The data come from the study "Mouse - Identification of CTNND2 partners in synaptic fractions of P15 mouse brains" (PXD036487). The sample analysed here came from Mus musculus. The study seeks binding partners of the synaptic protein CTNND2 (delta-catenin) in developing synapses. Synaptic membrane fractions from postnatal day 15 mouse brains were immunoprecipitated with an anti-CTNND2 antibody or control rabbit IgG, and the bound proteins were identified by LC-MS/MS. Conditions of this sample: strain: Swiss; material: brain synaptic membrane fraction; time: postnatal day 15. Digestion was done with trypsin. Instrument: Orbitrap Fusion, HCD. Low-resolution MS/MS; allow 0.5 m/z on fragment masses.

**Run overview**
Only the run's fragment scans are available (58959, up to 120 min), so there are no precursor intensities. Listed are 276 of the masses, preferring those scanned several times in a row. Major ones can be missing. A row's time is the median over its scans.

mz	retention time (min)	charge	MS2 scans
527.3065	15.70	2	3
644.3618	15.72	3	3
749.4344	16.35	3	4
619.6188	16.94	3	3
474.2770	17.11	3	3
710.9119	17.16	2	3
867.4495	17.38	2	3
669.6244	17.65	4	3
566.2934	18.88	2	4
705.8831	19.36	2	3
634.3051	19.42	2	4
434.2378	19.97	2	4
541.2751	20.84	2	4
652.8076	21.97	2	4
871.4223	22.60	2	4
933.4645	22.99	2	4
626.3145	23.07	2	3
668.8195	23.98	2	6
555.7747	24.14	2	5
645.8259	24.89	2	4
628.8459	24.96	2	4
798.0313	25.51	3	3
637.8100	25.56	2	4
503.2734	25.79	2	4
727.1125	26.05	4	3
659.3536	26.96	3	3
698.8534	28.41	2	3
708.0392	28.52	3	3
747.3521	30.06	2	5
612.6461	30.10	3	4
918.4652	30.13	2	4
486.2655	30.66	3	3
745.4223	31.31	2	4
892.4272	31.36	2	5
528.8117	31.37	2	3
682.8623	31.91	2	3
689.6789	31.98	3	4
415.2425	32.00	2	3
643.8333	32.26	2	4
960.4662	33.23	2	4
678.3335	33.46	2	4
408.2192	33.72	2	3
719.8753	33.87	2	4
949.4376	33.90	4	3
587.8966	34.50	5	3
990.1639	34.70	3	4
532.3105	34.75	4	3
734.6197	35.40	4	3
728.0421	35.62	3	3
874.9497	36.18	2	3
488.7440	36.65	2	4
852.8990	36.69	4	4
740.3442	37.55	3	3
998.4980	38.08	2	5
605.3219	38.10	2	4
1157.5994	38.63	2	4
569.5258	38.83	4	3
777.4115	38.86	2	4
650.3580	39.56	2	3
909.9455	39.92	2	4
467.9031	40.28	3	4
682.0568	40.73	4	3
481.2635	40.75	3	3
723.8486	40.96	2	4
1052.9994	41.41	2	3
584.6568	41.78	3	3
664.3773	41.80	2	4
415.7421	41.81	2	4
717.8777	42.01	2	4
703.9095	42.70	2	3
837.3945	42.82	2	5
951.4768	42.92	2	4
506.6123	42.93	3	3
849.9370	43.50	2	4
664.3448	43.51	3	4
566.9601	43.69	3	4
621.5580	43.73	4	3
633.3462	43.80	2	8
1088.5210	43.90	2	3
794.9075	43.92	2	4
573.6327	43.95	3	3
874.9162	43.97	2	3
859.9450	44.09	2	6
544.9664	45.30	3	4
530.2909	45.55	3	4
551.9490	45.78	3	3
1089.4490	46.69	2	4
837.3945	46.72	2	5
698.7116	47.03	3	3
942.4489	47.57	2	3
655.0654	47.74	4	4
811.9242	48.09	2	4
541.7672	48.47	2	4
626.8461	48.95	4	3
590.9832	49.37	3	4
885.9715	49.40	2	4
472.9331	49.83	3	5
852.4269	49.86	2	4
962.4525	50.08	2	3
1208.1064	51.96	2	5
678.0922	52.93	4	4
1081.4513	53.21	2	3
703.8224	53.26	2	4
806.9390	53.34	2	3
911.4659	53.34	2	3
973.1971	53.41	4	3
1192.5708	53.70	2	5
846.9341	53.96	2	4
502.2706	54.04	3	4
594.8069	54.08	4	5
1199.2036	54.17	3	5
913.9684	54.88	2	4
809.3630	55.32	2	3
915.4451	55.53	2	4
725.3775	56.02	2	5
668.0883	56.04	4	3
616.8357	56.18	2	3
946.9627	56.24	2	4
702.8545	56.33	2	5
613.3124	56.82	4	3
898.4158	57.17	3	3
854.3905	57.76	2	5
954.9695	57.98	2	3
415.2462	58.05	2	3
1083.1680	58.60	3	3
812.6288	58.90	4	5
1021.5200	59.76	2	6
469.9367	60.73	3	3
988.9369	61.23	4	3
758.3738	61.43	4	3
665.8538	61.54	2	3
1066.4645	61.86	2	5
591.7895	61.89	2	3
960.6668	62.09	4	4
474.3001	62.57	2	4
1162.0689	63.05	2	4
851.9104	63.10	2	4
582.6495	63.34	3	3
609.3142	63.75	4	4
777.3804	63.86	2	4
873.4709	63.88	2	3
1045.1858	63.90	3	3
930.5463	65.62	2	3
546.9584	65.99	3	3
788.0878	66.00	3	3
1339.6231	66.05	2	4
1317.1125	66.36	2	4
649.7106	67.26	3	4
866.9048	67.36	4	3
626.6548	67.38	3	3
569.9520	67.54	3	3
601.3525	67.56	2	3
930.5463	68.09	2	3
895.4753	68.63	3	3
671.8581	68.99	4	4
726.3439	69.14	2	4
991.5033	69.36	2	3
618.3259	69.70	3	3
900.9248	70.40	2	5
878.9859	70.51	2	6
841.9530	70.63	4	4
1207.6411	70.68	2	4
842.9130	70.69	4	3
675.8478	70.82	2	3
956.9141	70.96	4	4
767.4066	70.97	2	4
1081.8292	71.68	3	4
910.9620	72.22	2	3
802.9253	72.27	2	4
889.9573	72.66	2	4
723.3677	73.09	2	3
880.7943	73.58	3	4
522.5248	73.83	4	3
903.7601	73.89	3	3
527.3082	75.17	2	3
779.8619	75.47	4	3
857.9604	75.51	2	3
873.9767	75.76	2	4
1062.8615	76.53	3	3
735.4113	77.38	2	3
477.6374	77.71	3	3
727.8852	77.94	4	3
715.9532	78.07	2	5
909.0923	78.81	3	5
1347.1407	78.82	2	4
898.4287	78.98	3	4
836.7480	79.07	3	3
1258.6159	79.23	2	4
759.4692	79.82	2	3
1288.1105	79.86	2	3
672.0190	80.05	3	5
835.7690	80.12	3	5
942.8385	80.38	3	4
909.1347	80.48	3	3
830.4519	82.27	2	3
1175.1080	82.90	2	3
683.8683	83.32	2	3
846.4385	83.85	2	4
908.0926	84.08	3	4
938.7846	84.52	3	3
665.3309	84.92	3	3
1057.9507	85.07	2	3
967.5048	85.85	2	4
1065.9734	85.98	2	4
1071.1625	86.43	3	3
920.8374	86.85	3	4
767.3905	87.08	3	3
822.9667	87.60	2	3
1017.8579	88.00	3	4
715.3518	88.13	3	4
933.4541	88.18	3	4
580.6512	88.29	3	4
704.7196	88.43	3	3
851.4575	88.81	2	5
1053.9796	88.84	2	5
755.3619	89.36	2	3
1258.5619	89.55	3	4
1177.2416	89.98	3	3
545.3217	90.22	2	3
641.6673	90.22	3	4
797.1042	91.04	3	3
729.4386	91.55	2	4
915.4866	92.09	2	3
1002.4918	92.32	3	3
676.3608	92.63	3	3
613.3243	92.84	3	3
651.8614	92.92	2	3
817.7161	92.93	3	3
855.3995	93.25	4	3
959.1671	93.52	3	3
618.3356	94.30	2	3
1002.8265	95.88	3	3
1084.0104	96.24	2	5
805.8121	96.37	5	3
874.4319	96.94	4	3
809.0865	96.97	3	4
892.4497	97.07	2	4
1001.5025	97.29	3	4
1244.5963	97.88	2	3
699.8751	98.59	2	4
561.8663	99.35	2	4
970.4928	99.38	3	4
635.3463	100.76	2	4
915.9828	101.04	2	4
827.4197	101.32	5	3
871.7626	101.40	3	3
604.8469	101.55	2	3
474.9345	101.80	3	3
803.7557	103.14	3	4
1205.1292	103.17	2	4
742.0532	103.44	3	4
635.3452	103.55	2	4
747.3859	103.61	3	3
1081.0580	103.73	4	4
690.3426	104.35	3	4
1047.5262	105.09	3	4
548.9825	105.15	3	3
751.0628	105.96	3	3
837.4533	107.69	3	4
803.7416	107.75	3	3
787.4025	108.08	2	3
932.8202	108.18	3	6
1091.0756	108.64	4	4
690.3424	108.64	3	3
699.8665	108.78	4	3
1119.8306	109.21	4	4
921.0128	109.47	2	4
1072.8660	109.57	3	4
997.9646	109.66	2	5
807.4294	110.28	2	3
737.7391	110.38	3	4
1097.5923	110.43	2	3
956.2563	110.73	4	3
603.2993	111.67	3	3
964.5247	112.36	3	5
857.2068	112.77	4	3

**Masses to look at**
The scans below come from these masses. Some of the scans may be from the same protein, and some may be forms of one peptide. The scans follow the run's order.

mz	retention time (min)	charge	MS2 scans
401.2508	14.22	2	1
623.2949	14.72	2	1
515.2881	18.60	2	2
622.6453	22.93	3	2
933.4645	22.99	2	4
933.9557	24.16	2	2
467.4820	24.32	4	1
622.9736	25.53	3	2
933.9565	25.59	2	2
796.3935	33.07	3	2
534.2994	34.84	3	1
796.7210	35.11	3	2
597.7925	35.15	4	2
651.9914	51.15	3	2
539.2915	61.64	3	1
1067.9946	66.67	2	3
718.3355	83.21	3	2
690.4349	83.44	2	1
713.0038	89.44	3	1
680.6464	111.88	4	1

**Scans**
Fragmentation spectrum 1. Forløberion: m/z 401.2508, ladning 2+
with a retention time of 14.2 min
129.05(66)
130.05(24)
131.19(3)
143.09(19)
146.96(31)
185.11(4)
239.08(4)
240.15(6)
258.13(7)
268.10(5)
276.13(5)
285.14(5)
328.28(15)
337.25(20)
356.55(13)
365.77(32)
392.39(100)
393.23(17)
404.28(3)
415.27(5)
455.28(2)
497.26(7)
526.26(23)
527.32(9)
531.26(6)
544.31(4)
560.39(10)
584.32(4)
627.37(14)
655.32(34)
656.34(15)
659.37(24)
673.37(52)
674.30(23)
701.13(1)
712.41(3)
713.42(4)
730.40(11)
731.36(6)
Best hit: AAVRKEK
P(correct): 99%
Protein: Catenin delta-2 (Ctnnd2, O35927) (or a close relative)
Assignments: y1-H2O (129.05); b2 (143.09); y1 (146.96); y2-H2O (258.13); y2 (276.13); b6(2+) (328.28); y6(2+) (365.77); parent-H2O(2+) (392.39); y3 (404.28); b5 (526.26); b5+i (527.32); y4 (560.39); a6 (627.37); b6 (655.32); b6+i (656.34); y5 (659.37); y6-H2O (712.41); y6-NH3 (713.42); y6 (730.40); y6+i (731.36)

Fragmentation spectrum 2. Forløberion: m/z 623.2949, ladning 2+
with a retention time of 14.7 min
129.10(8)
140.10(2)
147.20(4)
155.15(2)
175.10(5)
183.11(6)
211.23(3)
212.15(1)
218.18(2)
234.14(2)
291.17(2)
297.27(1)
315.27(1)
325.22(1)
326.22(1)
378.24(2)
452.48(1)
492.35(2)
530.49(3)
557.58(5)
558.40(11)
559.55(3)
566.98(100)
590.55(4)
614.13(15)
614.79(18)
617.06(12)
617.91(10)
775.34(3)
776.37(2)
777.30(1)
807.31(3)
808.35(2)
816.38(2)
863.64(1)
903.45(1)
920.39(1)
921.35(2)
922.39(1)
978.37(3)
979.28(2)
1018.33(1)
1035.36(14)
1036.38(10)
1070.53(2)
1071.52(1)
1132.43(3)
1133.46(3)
Best hit: LPGGNNSNNSGSK
P(correct): 99%
Protein: Catenin delta-2 (Ctnnd2, O35927)
Assignments: y1-H2O (129.10); y1 (147.20); a2 (183.11); b2 (211.23); y2 (234.14); y3 (291.17); y4 (378.24); y5 (492.35); y12(2+) (566.98); parent-H2O(2+) (614.13); y8 (807.31); y10 (978.37); y10+i (979.28); y11 (1035.36); y11+i (1036.38); y12 (1132.43); y12+i (1133.46)

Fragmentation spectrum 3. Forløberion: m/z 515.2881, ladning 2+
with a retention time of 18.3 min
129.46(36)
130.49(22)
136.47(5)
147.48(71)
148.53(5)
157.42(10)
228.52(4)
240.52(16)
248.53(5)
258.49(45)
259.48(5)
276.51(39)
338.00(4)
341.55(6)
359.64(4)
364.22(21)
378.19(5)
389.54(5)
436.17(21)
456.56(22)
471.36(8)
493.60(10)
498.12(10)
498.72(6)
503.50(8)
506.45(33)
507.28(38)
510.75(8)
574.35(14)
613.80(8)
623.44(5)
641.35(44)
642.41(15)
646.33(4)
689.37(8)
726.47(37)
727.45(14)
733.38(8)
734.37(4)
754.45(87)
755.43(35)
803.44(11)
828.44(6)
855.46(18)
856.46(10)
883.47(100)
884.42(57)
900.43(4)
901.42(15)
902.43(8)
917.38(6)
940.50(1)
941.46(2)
Best hit: ALRDAGGIEK
P(correct): 99%
Protein: Catenin delta-2 (Ctnnd2, O35927)
Assignments: parent-H2O(2+) (506.45); y6 (574.35); b7-H2O (623.44); b7 (641.35); b7+i (642.41); y7 (689.37); b8 (754.45); b8+i (755.43); y8-NH3 (828.44); a9 (855.46); b9 (883.47); b9+i (884.42); y9-H2O (940.50); y9-NH3 (941.46)

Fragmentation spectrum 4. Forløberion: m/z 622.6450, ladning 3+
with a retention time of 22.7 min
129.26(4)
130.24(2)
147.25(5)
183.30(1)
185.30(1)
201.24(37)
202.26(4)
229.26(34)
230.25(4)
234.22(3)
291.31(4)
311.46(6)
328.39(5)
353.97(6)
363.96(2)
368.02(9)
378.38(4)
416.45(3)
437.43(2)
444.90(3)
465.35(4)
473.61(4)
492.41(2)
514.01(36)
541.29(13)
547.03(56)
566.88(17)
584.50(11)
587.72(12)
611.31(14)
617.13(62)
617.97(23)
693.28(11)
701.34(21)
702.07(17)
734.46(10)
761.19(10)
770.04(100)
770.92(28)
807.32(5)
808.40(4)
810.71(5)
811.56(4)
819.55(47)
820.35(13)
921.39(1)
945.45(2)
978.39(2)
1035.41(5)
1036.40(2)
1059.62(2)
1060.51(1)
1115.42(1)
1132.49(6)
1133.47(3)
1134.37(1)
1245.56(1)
Relative to scan 2, the neutral mass is about 620.34 Da heavier. Shared peaks include that scan's y3, y4, y5, y8, y10, y11, y12 and y12(2+).
Best hit: DLVHRLPGGNNSNNSGSK
P(correct): 99%
Protein: Catenin delta-2 (Ctnnd2, O35927)
Assignments: y1 (147.25); a2 (201.24); b2 (229.26); y2 (234.22); y3 (291.31); b5(2+) (311.46); b6(2+) (368.02); y4 (378.38); b7(2+) (416.45); b8(2+) (444.90); b4 (465.35); y5 (492.41); y15(3+) (514.01); y16(3+) (547.03); y12(2+) (566.88); y17(3+) (584.50); b11(2+) (587.72); y7 (693.28); y14(2+) (701.34); b6 (734.46); y15-H2O(2+) or y15-NH3(2+) (761.19); y15(2+) (770.04); y8 (807.32); y16(2+) (819.55); y9 (921.39); b9 (945.45); y10 (978.39); y11 (1035.41); y11+i (1036.40); b10 (1059.62); b10+i (1060.51); y12 (1132.49); y12+i (1133.47); y13 (1245.56)

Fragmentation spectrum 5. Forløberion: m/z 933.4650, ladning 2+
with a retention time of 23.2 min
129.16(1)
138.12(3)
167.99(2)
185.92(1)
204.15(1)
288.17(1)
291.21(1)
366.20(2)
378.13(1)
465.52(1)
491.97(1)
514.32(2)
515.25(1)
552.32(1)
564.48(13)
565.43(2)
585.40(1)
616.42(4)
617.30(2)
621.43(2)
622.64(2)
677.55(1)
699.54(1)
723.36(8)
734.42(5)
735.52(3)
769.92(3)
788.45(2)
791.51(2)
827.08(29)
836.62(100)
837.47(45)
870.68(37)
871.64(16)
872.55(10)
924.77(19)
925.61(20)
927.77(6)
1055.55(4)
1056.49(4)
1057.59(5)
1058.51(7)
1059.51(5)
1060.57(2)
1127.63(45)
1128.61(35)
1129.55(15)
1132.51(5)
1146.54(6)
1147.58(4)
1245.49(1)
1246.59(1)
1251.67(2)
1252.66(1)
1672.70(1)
The same neutral mass as scan 4, in a different charge state. Shared peaks include that scan's b6, y3, y12 and y15(2+).
Best hit: DLVHRLPGGNNSNNSGSK
P(correct): 90%
Protein: Catenin delta-2 (Ctnnd2, O35927)
Assignments: y3 (291.21); b6 (734.42); y15(2+) (769.92); b15(2+) (788.45); b8-H2O (870.68); b8-H2O+i (871.64); parent-H2O(2+) (924.77); y12 (1132.51)

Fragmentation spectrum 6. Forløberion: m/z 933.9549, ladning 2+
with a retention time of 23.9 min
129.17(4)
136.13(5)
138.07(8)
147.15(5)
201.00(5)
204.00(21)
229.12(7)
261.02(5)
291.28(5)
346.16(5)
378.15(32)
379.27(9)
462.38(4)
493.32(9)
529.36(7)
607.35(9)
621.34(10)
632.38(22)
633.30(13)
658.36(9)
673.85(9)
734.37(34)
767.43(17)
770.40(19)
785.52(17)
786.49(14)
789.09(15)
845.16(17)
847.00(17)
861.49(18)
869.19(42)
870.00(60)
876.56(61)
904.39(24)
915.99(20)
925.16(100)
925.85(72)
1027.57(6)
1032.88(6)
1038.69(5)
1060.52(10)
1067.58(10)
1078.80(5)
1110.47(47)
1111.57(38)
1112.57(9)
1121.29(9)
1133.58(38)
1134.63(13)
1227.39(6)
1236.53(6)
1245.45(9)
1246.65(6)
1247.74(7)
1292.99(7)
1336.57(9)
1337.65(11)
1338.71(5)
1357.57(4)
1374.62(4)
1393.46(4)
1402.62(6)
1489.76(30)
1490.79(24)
Compared with scan 5, the neutral mass is about 0.98 Da heavier. Recurring here: scan 5's b6, y3 and y15(2+).
Best hit: DLVHRLPGGNNSNN[+0.9840]SGSK
P(correct): 85%
Lower-ranked matches: DLVHRLPGGN[+0.9840]NSNNSGSK - 5%
The site of the modification is ambiguous.
Protein: Catenin delta-2 (Ctnnd2, O35927)
Assignments, assuming the first: y1-H2O (129.17); y1 (147.15); a2 (201.00); b2 (229.12); y3 (291.28); y4 (378.15); y4+i (379.27); y5 (493.32); y6 (607.35); b5 (621.34); b6 (734.37); y15(2+) (770.40); b15(2+) (789.09); y17(2+) (876.56); y9-H2O (904.39); parent-H2O(2+) (925.16); parent-NH3(2+) (925.85); y12 (1133.58); y12+i (1134.63); b13-NH3 (1357.57); b13 (1374.62); y14 (1402.62); b14 (1489.76); b14+i (1490.79)

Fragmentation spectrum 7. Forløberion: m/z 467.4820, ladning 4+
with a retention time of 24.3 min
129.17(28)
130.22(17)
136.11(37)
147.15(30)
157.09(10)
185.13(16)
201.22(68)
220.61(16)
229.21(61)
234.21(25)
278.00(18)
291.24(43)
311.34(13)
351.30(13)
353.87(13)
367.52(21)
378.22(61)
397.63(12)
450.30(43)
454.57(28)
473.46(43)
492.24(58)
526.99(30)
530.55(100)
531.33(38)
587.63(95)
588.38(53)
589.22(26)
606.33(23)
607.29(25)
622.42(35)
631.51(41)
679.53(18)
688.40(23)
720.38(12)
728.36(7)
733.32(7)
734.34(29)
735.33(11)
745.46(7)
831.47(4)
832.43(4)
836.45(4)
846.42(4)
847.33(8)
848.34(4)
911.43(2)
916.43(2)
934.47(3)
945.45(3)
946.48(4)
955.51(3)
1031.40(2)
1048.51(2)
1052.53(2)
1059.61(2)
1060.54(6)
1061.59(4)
Same neutral mass as scan 6, in a different charge state and at about the same time. A modification may sit on another residue here, which would move the fragments between the two sites. Recurring here: that scan's b2, b6, y1, y3 and y4.
Best hit: DLVHRLPGGN[+0.9840]NSNNSGSK
P(correct): 50%
Lower-ranked matches: DLVHRLPGGNN[+0.9840]SNNSGSK - 20%; DLVHR[+0.9840]LPGGNNSNNSGSK - 10%; DLVHRLPGGNNSN[+0.9840]NSGSK - 5%
The site of the modification is ambiguous.
Protein: Catenin delta-2 (Ctnnd2, O35927)
Assignments, assuming the first: y1-H2O (129.17); y1 (147.15); a2 (201.22); b2 (229.21); y2 (234.21); y3 (291.24); b5(2+) (311.34); y4 (378.22); b9(2+) (473.46); y5 (492.24); b11(2+) (587.63); y6 (606.33); b12-H2O(2+) (622.42); b12(2+) (631.51); b13-H2O(2+) (679.53); b13(2+) (688.40); b6 (734.34); b6+i (735.33); b14(2+) (745.46); b7 (831.47); b9 (945.45); b10 (1060.54); b10+i (1061.59)

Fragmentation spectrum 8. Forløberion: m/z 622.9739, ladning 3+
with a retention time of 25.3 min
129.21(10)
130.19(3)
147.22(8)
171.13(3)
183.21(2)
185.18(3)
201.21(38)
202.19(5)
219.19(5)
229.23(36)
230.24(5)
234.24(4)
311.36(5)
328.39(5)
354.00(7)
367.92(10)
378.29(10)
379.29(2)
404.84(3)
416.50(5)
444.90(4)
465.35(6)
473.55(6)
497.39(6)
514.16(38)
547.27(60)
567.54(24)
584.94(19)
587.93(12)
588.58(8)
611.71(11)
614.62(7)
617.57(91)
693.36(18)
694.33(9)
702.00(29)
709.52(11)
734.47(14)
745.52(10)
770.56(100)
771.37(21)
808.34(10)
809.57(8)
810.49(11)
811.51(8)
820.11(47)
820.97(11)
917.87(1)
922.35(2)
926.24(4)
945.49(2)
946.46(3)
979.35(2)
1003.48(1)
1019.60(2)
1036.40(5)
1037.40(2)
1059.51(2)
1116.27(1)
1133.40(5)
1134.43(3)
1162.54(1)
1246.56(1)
The same neutral mass as scan 6, in a different charge state. A modification may sit on another residue here, which would move the fragments between the two sites. The peaks in common include that scan's b2, b6, y1, y4, y12 and y15(2+).
Best hit: DLVHRLPGGNN[+0.9840]SNNSGSK
P(correct): 90%
Protein: Catenin delta-2 (Ctnnd2, O35927)
Assignments: y1-H2O (129.21); y1 (147.22); a2 (201.21); b2 (229.23); y2 (234.24); b5(2+) (311.36); b6(2+) (367.92); y4 (378.29); y4+i (379.29); y8(2+) (404.84); b7(2+) (416.50); b8(2+) (444.90); b4 (465.35); b9(2+) (473.55); y15(3+) (514.16); y16(3+) (547.27); y12(2+) (567.54); y17(3+) (584.94); b11(2+) (587.93); y7 (693.36); y7+i (694.33); y14(2+) (702.00); b6 (734.47); b14(2+) (745.52); y15(2+) (770.56); y8 (808.34); y16(2+) (820.11); y9 (922.35); b9 (945.49); y10 (979.35); y11 (1036.40); y11+i (1037.40); b10 (1059.51); y12 (1133.40); y12+i (1134.43); y13 (1246.56)

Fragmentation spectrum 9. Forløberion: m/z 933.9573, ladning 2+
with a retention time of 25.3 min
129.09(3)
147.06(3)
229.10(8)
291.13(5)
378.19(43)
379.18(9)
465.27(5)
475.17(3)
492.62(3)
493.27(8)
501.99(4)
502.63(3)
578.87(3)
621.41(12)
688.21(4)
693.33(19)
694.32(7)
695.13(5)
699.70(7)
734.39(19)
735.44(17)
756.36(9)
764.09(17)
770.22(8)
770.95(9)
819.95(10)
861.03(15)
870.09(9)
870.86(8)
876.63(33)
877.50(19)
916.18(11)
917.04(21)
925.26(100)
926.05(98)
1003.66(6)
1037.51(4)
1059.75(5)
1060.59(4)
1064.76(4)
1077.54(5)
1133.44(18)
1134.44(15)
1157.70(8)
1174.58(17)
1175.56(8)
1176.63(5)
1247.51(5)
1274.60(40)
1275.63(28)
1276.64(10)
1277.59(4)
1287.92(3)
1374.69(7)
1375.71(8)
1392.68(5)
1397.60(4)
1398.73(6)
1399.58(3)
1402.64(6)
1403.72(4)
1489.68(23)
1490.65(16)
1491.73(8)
Best hit: DLVHRLPGGNN[+0.9840]SNNSGSK
P(correct): 45%
Lower-ranked matches: DLVHRLPGGNNSNN[+0.9840]SGSK - 40%; DLVHRLPGGN[+0.9840]NSNNSGSK - 10%
The site of the modification is ambiguous.
Protein: Catenin delta-2 (Ctnnd2, O35927)
Assignments, assuming the first: y1-H2O (129.09); y1 (147.06); b2 (229.10); y3 (291.13); y4 (378.19); y4+i (379.18); b4 (465.27); y5-NH3 (475.17); b5 (621.41); y7 (693.33); y7+i (694.32); b6 (734.39); y15(2+) (770.22); y16(2+) (819.95); b17(2+) (861.03); y17(2+) (876.63); parent-H2O(2+) (925.26); b10 (1059.75); b10+i (1060.59); y12 (1133.44); y12+i (1134.44); b11 (1174.58); b11+i (1175.56); b13 (1375.71); y14 (1402.64); y14+i (1403.72); b14 (1489.68); b14+i (1490.65)

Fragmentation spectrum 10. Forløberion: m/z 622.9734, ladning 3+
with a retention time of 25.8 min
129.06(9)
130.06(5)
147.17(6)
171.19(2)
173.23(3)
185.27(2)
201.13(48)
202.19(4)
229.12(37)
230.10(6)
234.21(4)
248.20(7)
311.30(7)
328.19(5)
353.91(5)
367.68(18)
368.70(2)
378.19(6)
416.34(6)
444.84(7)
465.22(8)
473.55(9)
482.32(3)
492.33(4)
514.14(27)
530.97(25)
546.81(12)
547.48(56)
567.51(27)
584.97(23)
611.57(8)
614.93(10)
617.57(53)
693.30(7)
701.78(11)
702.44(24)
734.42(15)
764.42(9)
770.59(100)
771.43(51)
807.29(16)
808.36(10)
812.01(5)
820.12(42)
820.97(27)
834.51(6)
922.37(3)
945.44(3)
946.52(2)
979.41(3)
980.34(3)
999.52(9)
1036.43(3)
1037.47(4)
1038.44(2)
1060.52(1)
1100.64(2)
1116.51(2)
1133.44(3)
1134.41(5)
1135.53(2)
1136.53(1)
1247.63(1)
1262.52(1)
The same precursor as scan 8. A modification may sit on another residue here, which would move the fragments between the two sites. The peaks in common include scan 8's y11, y12, y12(2+), y14(2+), y15(2+), y15(3+), y16(2+) and y17(3+).
Best hit: DLVHRLPGGN[+0.9840]NSNNSGSK
P(correct): 95%
Protein: Catenin delta-2 (Ctnnd2, O35927)
Assignments: y1-H2O (129.06); y1 (147.17); a2 (201.13); b2 (229.12); y2 (234.21); b5(2+) (311.30); b3 (328.19); b6(2+) (367.68); y4 (378.19); b7(2+) (416.34); b8(2+) (444.84); b4 (465.22); b9(2+) (473.55); y5 (492.33); y15(3+) (514.14); b10(2+) (530.97); y12(2+) (567.51); y17(3+) (584.97); y13-H2O(2+) (614.93); y7 (693.30); y14(2+) (701.78); b6 (734.42); y15(2+) (770.59); y8 (807.29); y8+i (808.36); y16(2+) (820.12); y9 (922.37); b9 (945.44); y10 (979.41); y11 (1036.43); b10 (1060.52); y12 (1133.44)

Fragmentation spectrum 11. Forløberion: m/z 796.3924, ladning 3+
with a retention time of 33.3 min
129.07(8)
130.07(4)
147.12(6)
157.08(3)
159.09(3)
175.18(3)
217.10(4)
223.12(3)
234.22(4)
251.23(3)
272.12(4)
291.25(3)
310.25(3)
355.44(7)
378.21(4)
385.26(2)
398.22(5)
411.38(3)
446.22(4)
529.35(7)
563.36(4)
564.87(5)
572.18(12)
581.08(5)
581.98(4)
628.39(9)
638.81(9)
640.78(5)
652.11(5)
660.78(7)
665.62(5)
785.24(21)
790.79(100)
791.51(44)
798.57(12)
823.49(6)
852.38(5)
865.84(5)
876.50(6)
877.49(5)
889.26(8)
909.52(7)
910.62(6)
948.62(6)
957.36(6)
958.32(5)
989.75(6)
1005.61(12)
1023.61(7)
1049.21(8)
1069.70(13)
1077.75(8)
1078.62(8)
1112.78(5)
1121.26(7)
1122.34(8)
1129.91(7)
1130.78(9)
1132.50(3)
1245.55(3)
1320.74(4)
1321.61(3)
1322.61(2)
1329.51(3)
Relative to scan 5, this peptide measures about 521.24 Da heavier. The peaks in common include scan 5's y3 and y12. Moved by the same mass, divided by the ion's charge: that scan's b15(2+) to 1049.21 (b19(2+) here).
Best hit: YAMRDLVHRLPGGNNSNNSGSK
P(correct): 90%
Protein: Catenin delta-2 (Ctnnd2, O35927)
Assignments: y1-H2O (129.07); y1 (147.12); y2 (234.22); y3 (291.25); y4 (378.21); b9(2+) (572.18); b10(2+) (628.39); b17(2+) (948.62); b18(2+) (1005.61); b19(2+) (1049.21); b21(2+) (1121.26); y12 (1132.50); y13 (1245.55)

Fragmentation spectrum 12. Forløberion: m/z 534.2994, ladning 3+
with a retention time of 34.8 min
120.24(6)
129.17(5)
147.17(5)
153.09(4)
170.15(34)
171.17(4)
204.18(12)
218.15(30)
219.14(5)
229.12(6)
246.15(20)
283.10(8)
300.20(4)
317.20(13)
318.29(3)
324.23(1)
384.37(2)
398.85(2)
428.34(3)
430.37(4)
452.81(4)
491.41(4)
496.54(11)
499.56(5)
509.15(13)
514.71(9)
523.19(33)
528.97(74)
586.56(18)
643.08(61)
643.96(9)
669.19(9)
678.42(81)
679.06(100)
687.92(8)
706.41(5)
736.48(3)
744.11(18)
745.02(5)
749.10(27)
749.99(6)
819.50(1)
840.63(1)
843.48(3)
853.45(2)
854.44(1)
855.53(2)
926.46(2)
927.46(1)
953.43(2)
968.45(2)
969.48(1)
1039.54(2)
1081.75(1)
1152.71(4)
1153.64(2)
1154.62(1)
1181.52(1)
Best hit: NMALDVRNKELIGK
P(correct): 99%
Protein: Catenin delta-2 (Ctnnd2, O35927) (or a close relative)
Assignments: y1-H2O (129.17); y1 (147.17); y2 (204.18); a2 (218.15); b2-NH3 (229.12); b2 (246.15); b3 or y3 (317.20); y4 (430.37); y13(3+) (496.54); y9(2+) (528.97); y10(2+) or b10(2+) (586.56); y11(2+) or b11(2+) (643.08); y12(2+) (678.42); y13(2+) (744.11)

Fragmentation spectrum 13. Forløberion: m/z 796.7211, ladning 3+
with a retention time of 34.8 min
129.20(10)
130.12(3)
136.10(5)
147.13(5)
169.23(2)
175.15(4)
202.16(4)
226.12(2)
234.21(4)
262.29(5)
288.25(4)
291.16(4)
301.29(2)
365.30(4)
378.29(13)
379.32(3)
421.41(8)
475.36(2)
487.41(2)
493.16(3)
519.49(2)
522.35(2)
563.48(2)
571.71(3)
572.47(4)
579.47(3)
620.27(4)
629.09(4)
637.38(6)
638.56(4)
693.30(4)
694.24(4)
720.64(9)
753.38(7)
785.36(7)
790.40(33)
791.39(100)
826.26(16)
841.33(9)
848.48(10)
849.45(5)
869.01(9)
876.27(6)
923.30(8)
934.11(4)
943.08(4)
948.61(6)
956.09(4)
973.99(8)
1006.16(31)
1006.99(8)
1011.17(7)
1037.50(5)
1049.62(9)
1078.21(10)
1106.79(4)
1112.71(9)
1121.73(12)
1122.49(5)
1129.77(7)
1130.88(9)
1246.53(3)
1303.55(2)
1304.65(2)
Relative to scan 11, the neutral mass is about 0.99 Da heavier. Recurring here: that scan's b19(2+), b21(2+), y1, y2, y3 and y4.
Best hit: YAMRDLVHRLPGGN[+0.9840]NSNNSGSK
P(correct): 60%
Lower-ranked matches: YAMRDLVHRLPGGNNSNN[+0.9840]SGSK - 20%; YAMRDLVHRLPGGNN[+0.9840]SNNSGSK - 5%
The site of the modification is ambiguous.
Protein: Catenin delta-2 (Ctnnd2, O35927)
Assignments, assuming the first: y1-H2O (129.20); y1 (147.13); y2 (234.21); y3 (291.16); y4 (378.29); y4+i (379.32); b4 (522.35); b5-NH3 (620.27); b5 (637.38); y7 (693.30); b14(2+) (791.39); b15(2+) (848.48); y18(2+) (934.11); b18(2+) (1006.16); b19(2+) (1049.62); b20(2+) (1078.21); b21-H2O(2+) (1112.71); b21(2+) (1121.73); y13 (1246.53)

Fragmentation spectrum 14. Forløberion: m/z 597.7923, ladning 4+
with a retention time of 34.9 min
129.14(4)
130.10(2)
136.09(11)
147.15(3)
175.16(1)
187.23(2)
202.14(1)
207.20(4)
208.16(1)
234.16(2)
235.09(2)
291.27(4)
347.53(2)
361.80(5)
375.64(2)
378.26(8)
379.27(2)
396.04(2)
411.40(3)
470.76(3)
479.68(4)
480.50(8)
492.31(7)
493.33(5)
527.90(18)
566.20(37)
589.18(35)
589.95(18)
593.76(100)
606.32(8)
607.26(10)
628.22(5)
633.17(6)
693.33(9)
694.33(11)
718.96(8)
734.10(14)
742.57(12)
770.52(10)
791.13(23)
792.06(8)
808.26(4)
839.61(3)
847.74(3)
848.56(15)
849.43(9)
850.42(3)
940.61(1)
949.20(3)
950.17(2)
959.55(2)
Best hit: YAMRDLVHRLPGGNNSN[+0.9840]NSGSK
P(correct): 35%
Lower-ranked matches: YAMRDLVHRLPGGNN[+0.9840]SNNSGSK - 30%; YAMRDLVHRLPGGNNSNN[+0.9840]SGSK - 15%; YAMRDLVHRLPGGN[+0.9840]NSNNSGSK - 10%
The site of the modification is ambiguous.
Protein: Catenin delta-2 (Ctnnd2, O35927)
Assignments, assuming the first: y1-H2O (129.14); Y immonium (136.09); y1 (147.15); a2 (207.20); y2 (234.16); b2 (235.09); y3 (291.27); y4 (378.26); y4+i (379.27); y5 (492.31); b14(3+) (527.90); y6 (607.26); y14-NH3(2+) or y14-H2O(2+) (693.33); y7 (694.33); y20(3+) or b20(3+) (718.96); b13(2+) (734.10); y15(2+) (770.52); b14(2+) (791.13); y8 (808.26); b17(2+) (949.20)

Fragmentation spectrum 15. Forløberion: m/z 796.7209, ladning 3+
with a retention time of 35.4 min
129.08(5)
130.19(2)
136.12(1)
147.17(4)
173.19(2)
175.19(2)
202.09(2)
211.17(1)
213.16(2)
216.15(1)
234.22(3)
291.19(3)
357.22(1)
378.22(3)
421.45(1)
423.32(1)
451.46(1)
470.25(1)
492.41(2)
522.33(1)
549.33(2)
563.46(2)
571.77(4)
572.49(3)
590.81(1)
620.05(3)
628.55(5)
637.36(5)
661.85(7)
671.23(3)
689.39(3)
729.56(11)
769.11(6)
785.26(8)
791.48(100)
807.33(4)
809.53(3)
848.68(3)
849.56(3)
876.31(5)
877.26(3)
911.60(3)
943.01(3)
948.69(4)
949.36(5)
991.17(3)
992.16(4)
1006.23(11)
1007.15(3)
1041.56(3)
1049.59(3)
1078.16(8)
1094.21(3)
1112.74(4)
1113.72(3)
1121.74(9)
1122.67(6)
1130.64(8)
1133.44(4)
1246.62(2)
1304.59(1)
Compared with scan 11, this peptide measures about 0.99 Da heavier. Shared peaks include that scan's b9(2+), b10(2+), b19(2+), b21(2+), y1, y2, y3 and y4.
Best hit: YAMRDLVHRLPGGN[+0.9840]NSNNSGSK
P(correct): 95%
Protein: Catenin delta-2 (Ctnnd2, O35927)
Assignments: y1-H2O (129.08); y1 (147.17); y2 (234.22); y3 (291.19); y4 (378.22); b9(2+) (571.77); b10(2+) (628.55); b5 (637.36); b14(2+) (791.48); y8 (807.33); b15(2+) (848.68); b18(2+) (1006.23); b19(2+) (1049.59); b21(2+) (1121.74); y12 (1133.44); y13 (1246.62)

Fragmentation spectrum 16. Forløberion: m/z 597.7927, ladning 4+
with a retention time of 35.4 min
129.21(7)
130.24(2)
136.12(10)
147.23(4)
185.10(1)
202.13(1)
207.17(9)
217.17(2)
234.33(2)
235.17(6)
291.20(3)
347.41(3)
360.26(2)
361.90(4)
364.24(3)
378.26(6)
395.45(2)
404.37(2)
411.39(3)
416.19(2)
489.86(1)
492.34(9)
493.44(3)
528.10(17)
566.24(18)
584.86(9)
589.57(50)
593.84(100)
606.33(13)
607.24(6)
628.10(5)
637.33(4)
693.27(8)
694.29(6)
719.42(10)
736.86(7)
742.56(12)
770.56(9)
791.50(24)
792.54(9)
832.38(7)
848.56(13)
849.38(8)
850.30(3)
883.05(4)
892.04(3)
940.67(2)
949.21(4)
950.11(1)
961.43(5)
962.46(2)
Same neutral mass as scan 15, in a different charge state and at about the same time. Shared peaks include scan 15's b5, b14(2+), b15(2+), y1, y2, y3 and y4.
Best hit: YAMRDLVHRLPGGN[+0.9840]NSNNSGSK
P(correct): 70%
Lower-ranked matches: YAMRDLVHRLPGGNN[+0.9840]SNNSGSK - 10%; YAMRDLVHR[+0.9840]LPGGNNSNNSGSK - 5%
The site of the modification is ambiguous.
Protein: Catenin delta-2 (Ctnnd2, O35927)
Assignments, assuming the first: y1-H2O (129.21); Y immonium (136.12); y1 (147.23); a2 (207.17); y2 (234.33); b2 (235.17); y3 (291.20); y4 (378.26); y5 (492.34); y5+i (493.44); b14(3+) (528.10); b15(3+) (566.24); y17(3+) (584.86); y6 (606.33); y6+i (607.24); b5 (637.33); y7 (693.27); y15(2+) (770.56); b14(2+) (791.50); b7-NH3 (832.38); b15(2+) (848.56); b16-H2O(2+) (883.05); b16(2+) (892.04); b17(2+) (949.21); y10-H2O (961.43)

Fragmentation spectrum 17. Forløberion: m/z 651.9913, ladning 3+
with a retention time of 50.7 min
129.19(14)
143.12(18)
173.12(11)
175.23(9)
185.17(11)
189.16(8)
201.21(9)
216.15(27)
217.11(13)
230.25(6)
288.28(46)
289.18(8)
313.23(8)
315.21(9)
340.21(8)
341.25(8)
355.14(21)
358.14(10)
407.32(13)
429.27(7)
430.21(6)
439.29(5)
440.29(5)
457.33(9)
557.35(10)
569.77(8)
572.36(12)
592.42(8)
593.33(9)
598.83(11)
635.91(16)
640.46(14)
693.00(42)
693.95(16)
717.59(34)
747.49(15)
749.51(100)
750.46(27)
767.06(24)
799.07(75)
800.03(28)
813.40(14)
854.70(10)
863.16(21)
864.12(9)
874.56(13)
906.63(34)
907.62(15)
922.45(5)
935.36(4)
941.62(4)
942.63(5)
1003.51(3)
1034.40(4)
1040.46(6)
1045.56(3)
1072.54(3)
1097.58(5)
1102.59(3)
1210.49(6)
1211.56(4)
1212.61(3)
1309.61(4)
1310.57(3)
Best hit: AASQVLNSM[+15.9949]WQYRDLR
P(correct): 98%
Protein: Catenin delta-2 (Ctnnd2, O35927)
Assignments: b2 (143.12); y1 (175.23); b3 (230.25); y2 (288.28); b4-H2O (340.21); b4-NH3 (341.25); b4 (358.14); a5 (429.27); b5-H2O (439.29); b5-NH3 (440.29); b5 (457.33); y8(2+) (592.42); y9(2+) (635.91); y10(2+) (693.00); y11(2+) (749.51); y12(2+) (799.07); y13(2+) (863.16); y14(2+) (906.63)

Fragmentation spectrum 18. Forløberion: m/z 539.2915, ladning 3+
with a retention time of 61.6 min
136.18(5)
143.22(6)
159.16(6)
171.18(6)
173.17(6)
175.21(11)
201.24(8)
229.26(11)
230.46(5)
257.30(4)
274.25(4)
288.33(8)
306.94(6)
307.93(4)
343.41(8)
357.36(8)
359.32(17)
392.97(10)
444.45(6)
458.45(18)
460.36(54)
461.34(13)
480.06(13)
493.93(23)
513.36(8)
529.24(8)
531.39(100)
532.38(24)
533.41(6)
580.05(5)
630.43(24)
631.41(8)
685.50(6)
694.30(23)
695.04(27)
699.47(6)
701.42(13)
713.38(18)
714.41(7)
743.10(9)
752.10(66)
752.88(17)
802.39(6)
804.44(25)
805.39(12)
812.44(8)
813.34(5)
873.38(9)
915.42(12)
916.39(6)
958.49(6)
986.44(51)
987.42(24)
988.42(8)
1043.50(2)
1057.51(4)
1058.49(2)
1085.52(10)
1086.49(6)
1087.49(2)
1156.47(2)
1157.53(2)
Best hit: IDNDRVVCAVATALR
P(correct): 99%
Protein: Catenin delta-2 (Ctnnd2, O35927)
Assignments: y1 (175.21); a2 (201.24); b2 (229.26); y2 (288.33); b6(2+) (357.36); y3 (359.32); b8(2+) (458.45); y4 (460.36); y4+i (461.34); b9(2+) (493.93); y5-H2O (513.36); y5 (531.39); y5+i (532.38); y11(2+) (580.05); y6 (630.43); y6+i (631.41); y13(2+) (694.30); y7 (701.42); b6 (713.38); b6+i (714.41); y14-H2O(2+) (743.10); y14(2+) (752.10); y8 (804.44); y8+i (805.39); b7 (812.44); b7+i (813.34); b8 (915.42); b8+i (916.39); b9 (986.44); b9+i (987.42); b10 (1085.52); b10+i (1086.49); b11 (1156.47); b11+i (1157.53)

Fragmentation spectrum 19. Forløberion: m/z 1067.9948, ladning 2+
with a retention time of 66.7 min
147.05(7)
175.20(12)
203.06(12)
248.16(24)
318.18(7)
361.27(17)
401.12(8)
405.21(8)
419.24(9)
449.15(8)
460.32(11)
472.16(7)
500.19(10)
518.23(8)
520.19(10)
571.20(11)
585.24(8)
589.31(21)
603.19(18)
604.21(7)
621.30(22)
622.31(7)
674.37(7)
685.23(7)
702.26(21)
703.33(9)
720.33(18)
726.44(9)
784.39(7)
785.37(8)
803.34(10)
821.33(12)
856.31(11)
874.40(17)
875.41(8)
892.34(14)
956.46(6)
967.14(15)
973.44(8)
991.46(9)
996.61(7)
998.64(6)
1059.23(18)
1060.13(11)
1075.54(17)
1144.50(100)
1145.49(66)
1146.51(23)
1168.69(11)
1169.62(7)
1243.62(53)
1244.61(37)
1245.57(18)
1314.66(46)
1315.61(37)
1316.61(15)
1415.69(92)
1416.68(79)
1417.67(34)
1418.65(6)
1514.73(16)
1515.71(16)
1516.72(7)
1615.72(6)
Best hit: AMS[-18.0106]DDTVTAVCCTLH[+15.9949]EVITK
P(correct): 85%
Protein: Catenin delta-2 (Ctnnd2, O35927)
Assignments: y1 (147.05); a2 (175.20); b2 (203.06); y2 (248.16); y3 (361.27); y4 (460.32); b6-H2O (585.24); y5 (589.31); b6 (603.19); b6+i (604.21); a7 (674.37); b7-NH3 (685.23); b7 (702.26); b7+i (703.33); b8-H2O (785.37); b8 (803.34); b9-H2O (856.31); b9 (874.40); b9+i (875.41); y8 (956.46); y18(2+) (967.14); b10 (973.44); parent-H2O(2+) (1059.23); y10-H2O (1144.50); y10-H2O+i (1145.49); y11-H2O (1243.62); y11-H2O+i (1244.61); y12-H2O (1314.66); y12-H2O+i (1315.61); y13-H2O (1415.69); y13-H2O+i (1416.68); y14-H2O (1514.73); y15-H2O (1615.72)

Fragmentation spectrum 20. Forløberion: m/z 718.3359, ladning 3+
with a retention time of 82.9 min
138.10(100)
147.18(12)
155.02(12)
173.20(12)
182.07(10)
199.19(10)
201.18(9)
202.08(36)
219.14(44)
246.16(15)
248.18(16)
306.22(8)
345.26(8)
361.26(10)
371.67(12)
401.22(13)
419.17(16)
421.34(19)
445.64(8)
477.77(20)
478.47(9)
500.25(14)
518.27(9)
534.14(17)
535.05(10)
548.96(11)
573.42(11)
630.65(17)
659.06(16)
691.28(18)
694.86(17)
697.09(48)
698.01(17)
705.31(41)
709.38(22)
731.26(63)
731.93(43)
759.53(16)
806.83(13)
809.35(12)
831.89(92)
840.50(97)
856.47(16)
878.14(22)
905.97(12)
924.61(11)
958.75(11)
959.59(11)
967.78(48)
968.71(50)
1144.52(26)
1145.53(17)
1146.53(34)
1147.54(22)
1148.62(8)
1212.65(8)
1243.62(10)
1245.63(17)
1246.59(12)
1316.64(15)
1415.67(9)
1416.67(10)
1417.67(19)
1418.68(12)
Against scan 19, this peptide measures about 18.01 Da heavier. The peaks in common include scan 19's y1, y2 and y3.
Best hit: AM[+15.9949]SDDTVTAVCCTLHEVITK
P(correct): 99%
Protein: Catenin delta-2 (Ctnnd2, O35927)
Assignments: y1 (147.18); b2 (219.14); y2 (248.18); b3 (306.22); y3 (361.26); b8(2+) (419.17); b9-H2O(2+) (445.64); y12(2+) (659.06); y19(3+) (694.86); b14-H2O(2+) (705.31); y13(2+) or y6-NH3 (709.38); y15(2+) or a8 (809.35); y17(2+) (924.61); y18(2+) (967.78); y10 (1146.53); y10+i (1147.54); y11 (1245.63); y11+i (1246.59); y12 (1316.64); y13 (1417.67); y13+i (1418.68)

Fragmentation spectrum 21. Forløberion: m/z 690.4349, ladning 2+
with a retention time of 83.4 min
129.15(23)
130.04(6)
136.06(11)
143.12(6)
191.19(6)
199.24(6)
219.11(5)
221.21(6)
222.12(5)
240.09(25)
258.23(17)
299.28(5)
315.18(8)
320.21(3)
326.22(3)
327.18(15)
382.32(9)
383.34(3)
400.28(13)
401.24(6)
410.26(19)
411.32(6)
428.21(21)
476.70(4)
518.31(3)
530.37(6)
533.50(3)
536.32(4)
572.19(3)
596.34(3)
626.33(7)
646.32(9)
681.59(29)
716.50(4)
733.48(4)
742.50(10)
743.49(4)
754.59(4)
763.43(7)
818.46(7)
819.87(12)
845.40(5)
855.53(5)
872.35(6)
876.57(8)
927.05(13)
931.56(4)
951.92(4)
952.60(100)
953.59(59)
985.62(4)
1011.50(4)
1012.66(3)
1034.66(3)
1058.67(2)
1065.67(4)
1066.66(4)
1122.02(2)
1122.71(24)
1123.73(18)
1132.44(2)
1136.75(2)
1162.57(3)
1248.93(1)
Best hit: EKGLPILVELLR
P(correct): 99%
Protein: Catenin delta-2 (Ctnnd2, O35927) (or a close relative)
Assignments: b2-H2O (240.09); b2 (258.23); b3 (315.18); a4 (400.28); b4-H2O (410.26); b4 (428.21); y4 (530.37); y9(2+) (533.50); parent-H2O(2+) (681.59); b7-H2O (733.48); y6 (742.50); y6+i (743.49); y7 (855.53); y8 (952.60); y8+i (953.59); y9 (1065.67); y10 (1122.71); y10+i (1123.73)

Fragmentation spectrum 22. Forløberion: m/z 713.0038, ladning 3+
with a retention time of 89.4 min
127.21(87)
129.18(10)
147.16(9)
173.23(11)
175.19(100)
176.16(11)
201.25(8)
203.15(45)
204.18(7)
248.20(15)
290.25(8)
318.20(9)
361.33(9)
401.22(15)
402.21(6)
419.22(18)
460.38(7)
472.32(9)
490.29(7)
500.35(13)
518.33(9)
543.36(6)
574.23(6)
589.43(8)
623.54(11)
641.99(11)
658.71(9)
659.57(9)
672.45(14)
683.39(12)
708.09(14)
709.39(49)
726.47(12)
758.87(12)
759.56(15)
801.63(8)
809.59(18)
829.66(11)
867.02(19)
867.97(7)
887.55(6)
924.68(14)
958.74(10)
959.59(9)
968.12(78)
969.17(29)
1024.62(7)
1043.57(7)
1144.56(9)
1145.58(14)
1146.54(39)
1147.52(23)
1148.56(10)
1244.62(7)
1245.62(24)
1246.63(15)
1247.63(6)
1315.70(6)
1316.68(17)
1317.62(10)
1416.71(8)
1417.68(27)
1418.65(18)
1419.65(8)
Compared with scan 20, the neutral mass is about 16.00 Da lighter. Recurring here: that scan's y3, y10, y11, y12, y12(2+), y13, y17(2+) and y18(2+). Shifted by that mass: that scan's b2 to 203.15, b3 to 290.25.
Best hit: AMSDDTVTAVCCTLHEVITK
P(correct): 99%
Protein: Catenin delta-2 (Ctnnd2, O35927)
Assignments: y1-H2O (129.18); y1 (147.16); a2 (175.19); b2 (203.15); y2 (248.20); b3 (290.25); y3 (361.33); y4 (460.38); y10(2+) (574.23); y5 (589.43); y11(2+) (623.54); y12(2+) (658.71); y13(2+) (709.39); y6 (726.47); y14(2+) (758.87); y15(2+) (809.59); y16(2+) (867.02); y17(2+) (924.68); y18(2+) (968.12); y19-H2O(2+) (1024.62); y9 (1043.57); y10 (1146.54); y10+i (1147.52); y11 (1245.62); y11+i (1246.63); y12 (1316.68); y12+i (1317.62); y13 (1417.68); y13+i (1418.65)

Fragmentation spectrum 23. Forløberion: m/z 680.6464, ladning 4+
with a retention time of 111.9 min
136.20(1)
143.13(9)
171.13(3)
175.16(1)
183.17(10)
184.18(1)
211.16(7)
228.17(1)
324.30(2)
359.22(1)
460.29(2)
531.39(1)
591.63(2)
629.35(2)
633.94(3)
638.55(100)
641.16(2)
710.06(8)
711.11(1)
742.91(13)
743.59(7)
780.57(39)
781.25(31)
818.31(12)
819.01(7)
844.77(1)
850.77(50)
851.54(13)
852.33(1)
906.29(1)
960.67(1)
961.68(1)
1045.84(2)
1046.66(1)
Best hit: GLPILVELLRIDNDRVVCAVATALR
P(correct): 98%
Protein: Catenin delta-2 (Ctnnd2, O35927)
Assignments: a2 (143.13); b2 (171.13); y19(3+) (710.06); y20(3+) or y14-H2O(2+) (742.91); y21(3+) (780.57); b14(2+) (781.25); y22(3+) (818.31); y23(3+) or b15-H2O(2+) (850.77)

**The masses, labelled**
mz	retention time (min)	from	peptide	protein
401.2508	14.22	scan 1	AAVRKEK	Ctnnd2 (or a close relative)
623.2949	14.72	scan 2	LPGGNNSNNSGSK	Ctnnd2
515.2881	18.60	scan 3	ALRDAGGIEK	Ctnnd2
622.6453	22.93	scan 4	DLVHRLPGGNNSNNSGSK	Ctnnd2
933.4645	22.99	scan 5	DLVHRLPGGNNSNNSGSK	Ctnnd2
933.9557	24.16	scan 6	DLVHRLPGGNNSNN[+0.9840]SGSK (site uncertain)	Ctnnd2
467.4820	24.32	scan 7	DLVHRLPGGN[+0.9840]NSNNSGSK (site uncertain)	Ctnnd2
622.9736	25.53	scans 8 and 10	DLVHRLPGGN[+0.9840]NSNNSGSK	Ctnnd2
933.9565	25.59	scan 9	DLVHRLPGGNN[+0.9840]SNNSGSK (site uncertain)	Ctnnd2
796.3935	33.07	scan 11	YAMRDLVHRLPGGNNSNNSGSK	Ctnnd2
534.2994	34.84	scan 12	NMALDVRNKELIGK	Ctnnd2 (or a close relative)
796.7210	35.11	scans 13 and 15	YAMRDLVHRLPGGN[+0.9840]NSNNSGSK	Ctnnd2
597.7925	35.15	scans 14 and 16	YAMRDLVHRLPGGN[+0.9840]NSNNSGSK (site uncertain)	Ctnnd2
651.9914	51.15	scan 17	AASQVLNSM[+15.9949]WQYRDLR	Ctnnd2
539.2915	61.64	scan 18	IDNDRVVCAVATALR	Ctnnd2
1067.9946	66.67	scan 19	AMS[-18.0106]DDTVTAVCCTLH[+15.9949]EVITK	Ctnnd2
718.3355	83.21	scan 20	AM[+15.9949]SDDTVTAVCCTLHEVITK	Ctnnd2
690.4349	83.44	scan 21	EKGLPILVELLR	Ctnnd2 (or a close relative)
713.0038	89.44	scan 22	AMSDDTVTAVCCTLHEVITK	Ctnnd2
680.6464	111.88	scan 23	GLPILVELLRIDNDRVVCAVATALR	Ctnnd2

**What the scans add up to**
- Scans 1, 2, 3, 4, 5, 6, 7, 8, 9, 10, 11, 12, 13, 14, 15, 16, 17, 18, 19, 20, 21, 22 and 23: 11 peptides of Catenin delta-2 (Ctnnd2, O35927). These scans cover residues 908-995, 1002-1011 and 1030-1045 of its 1247 residues. 3 of the peptides could also come from a close relative.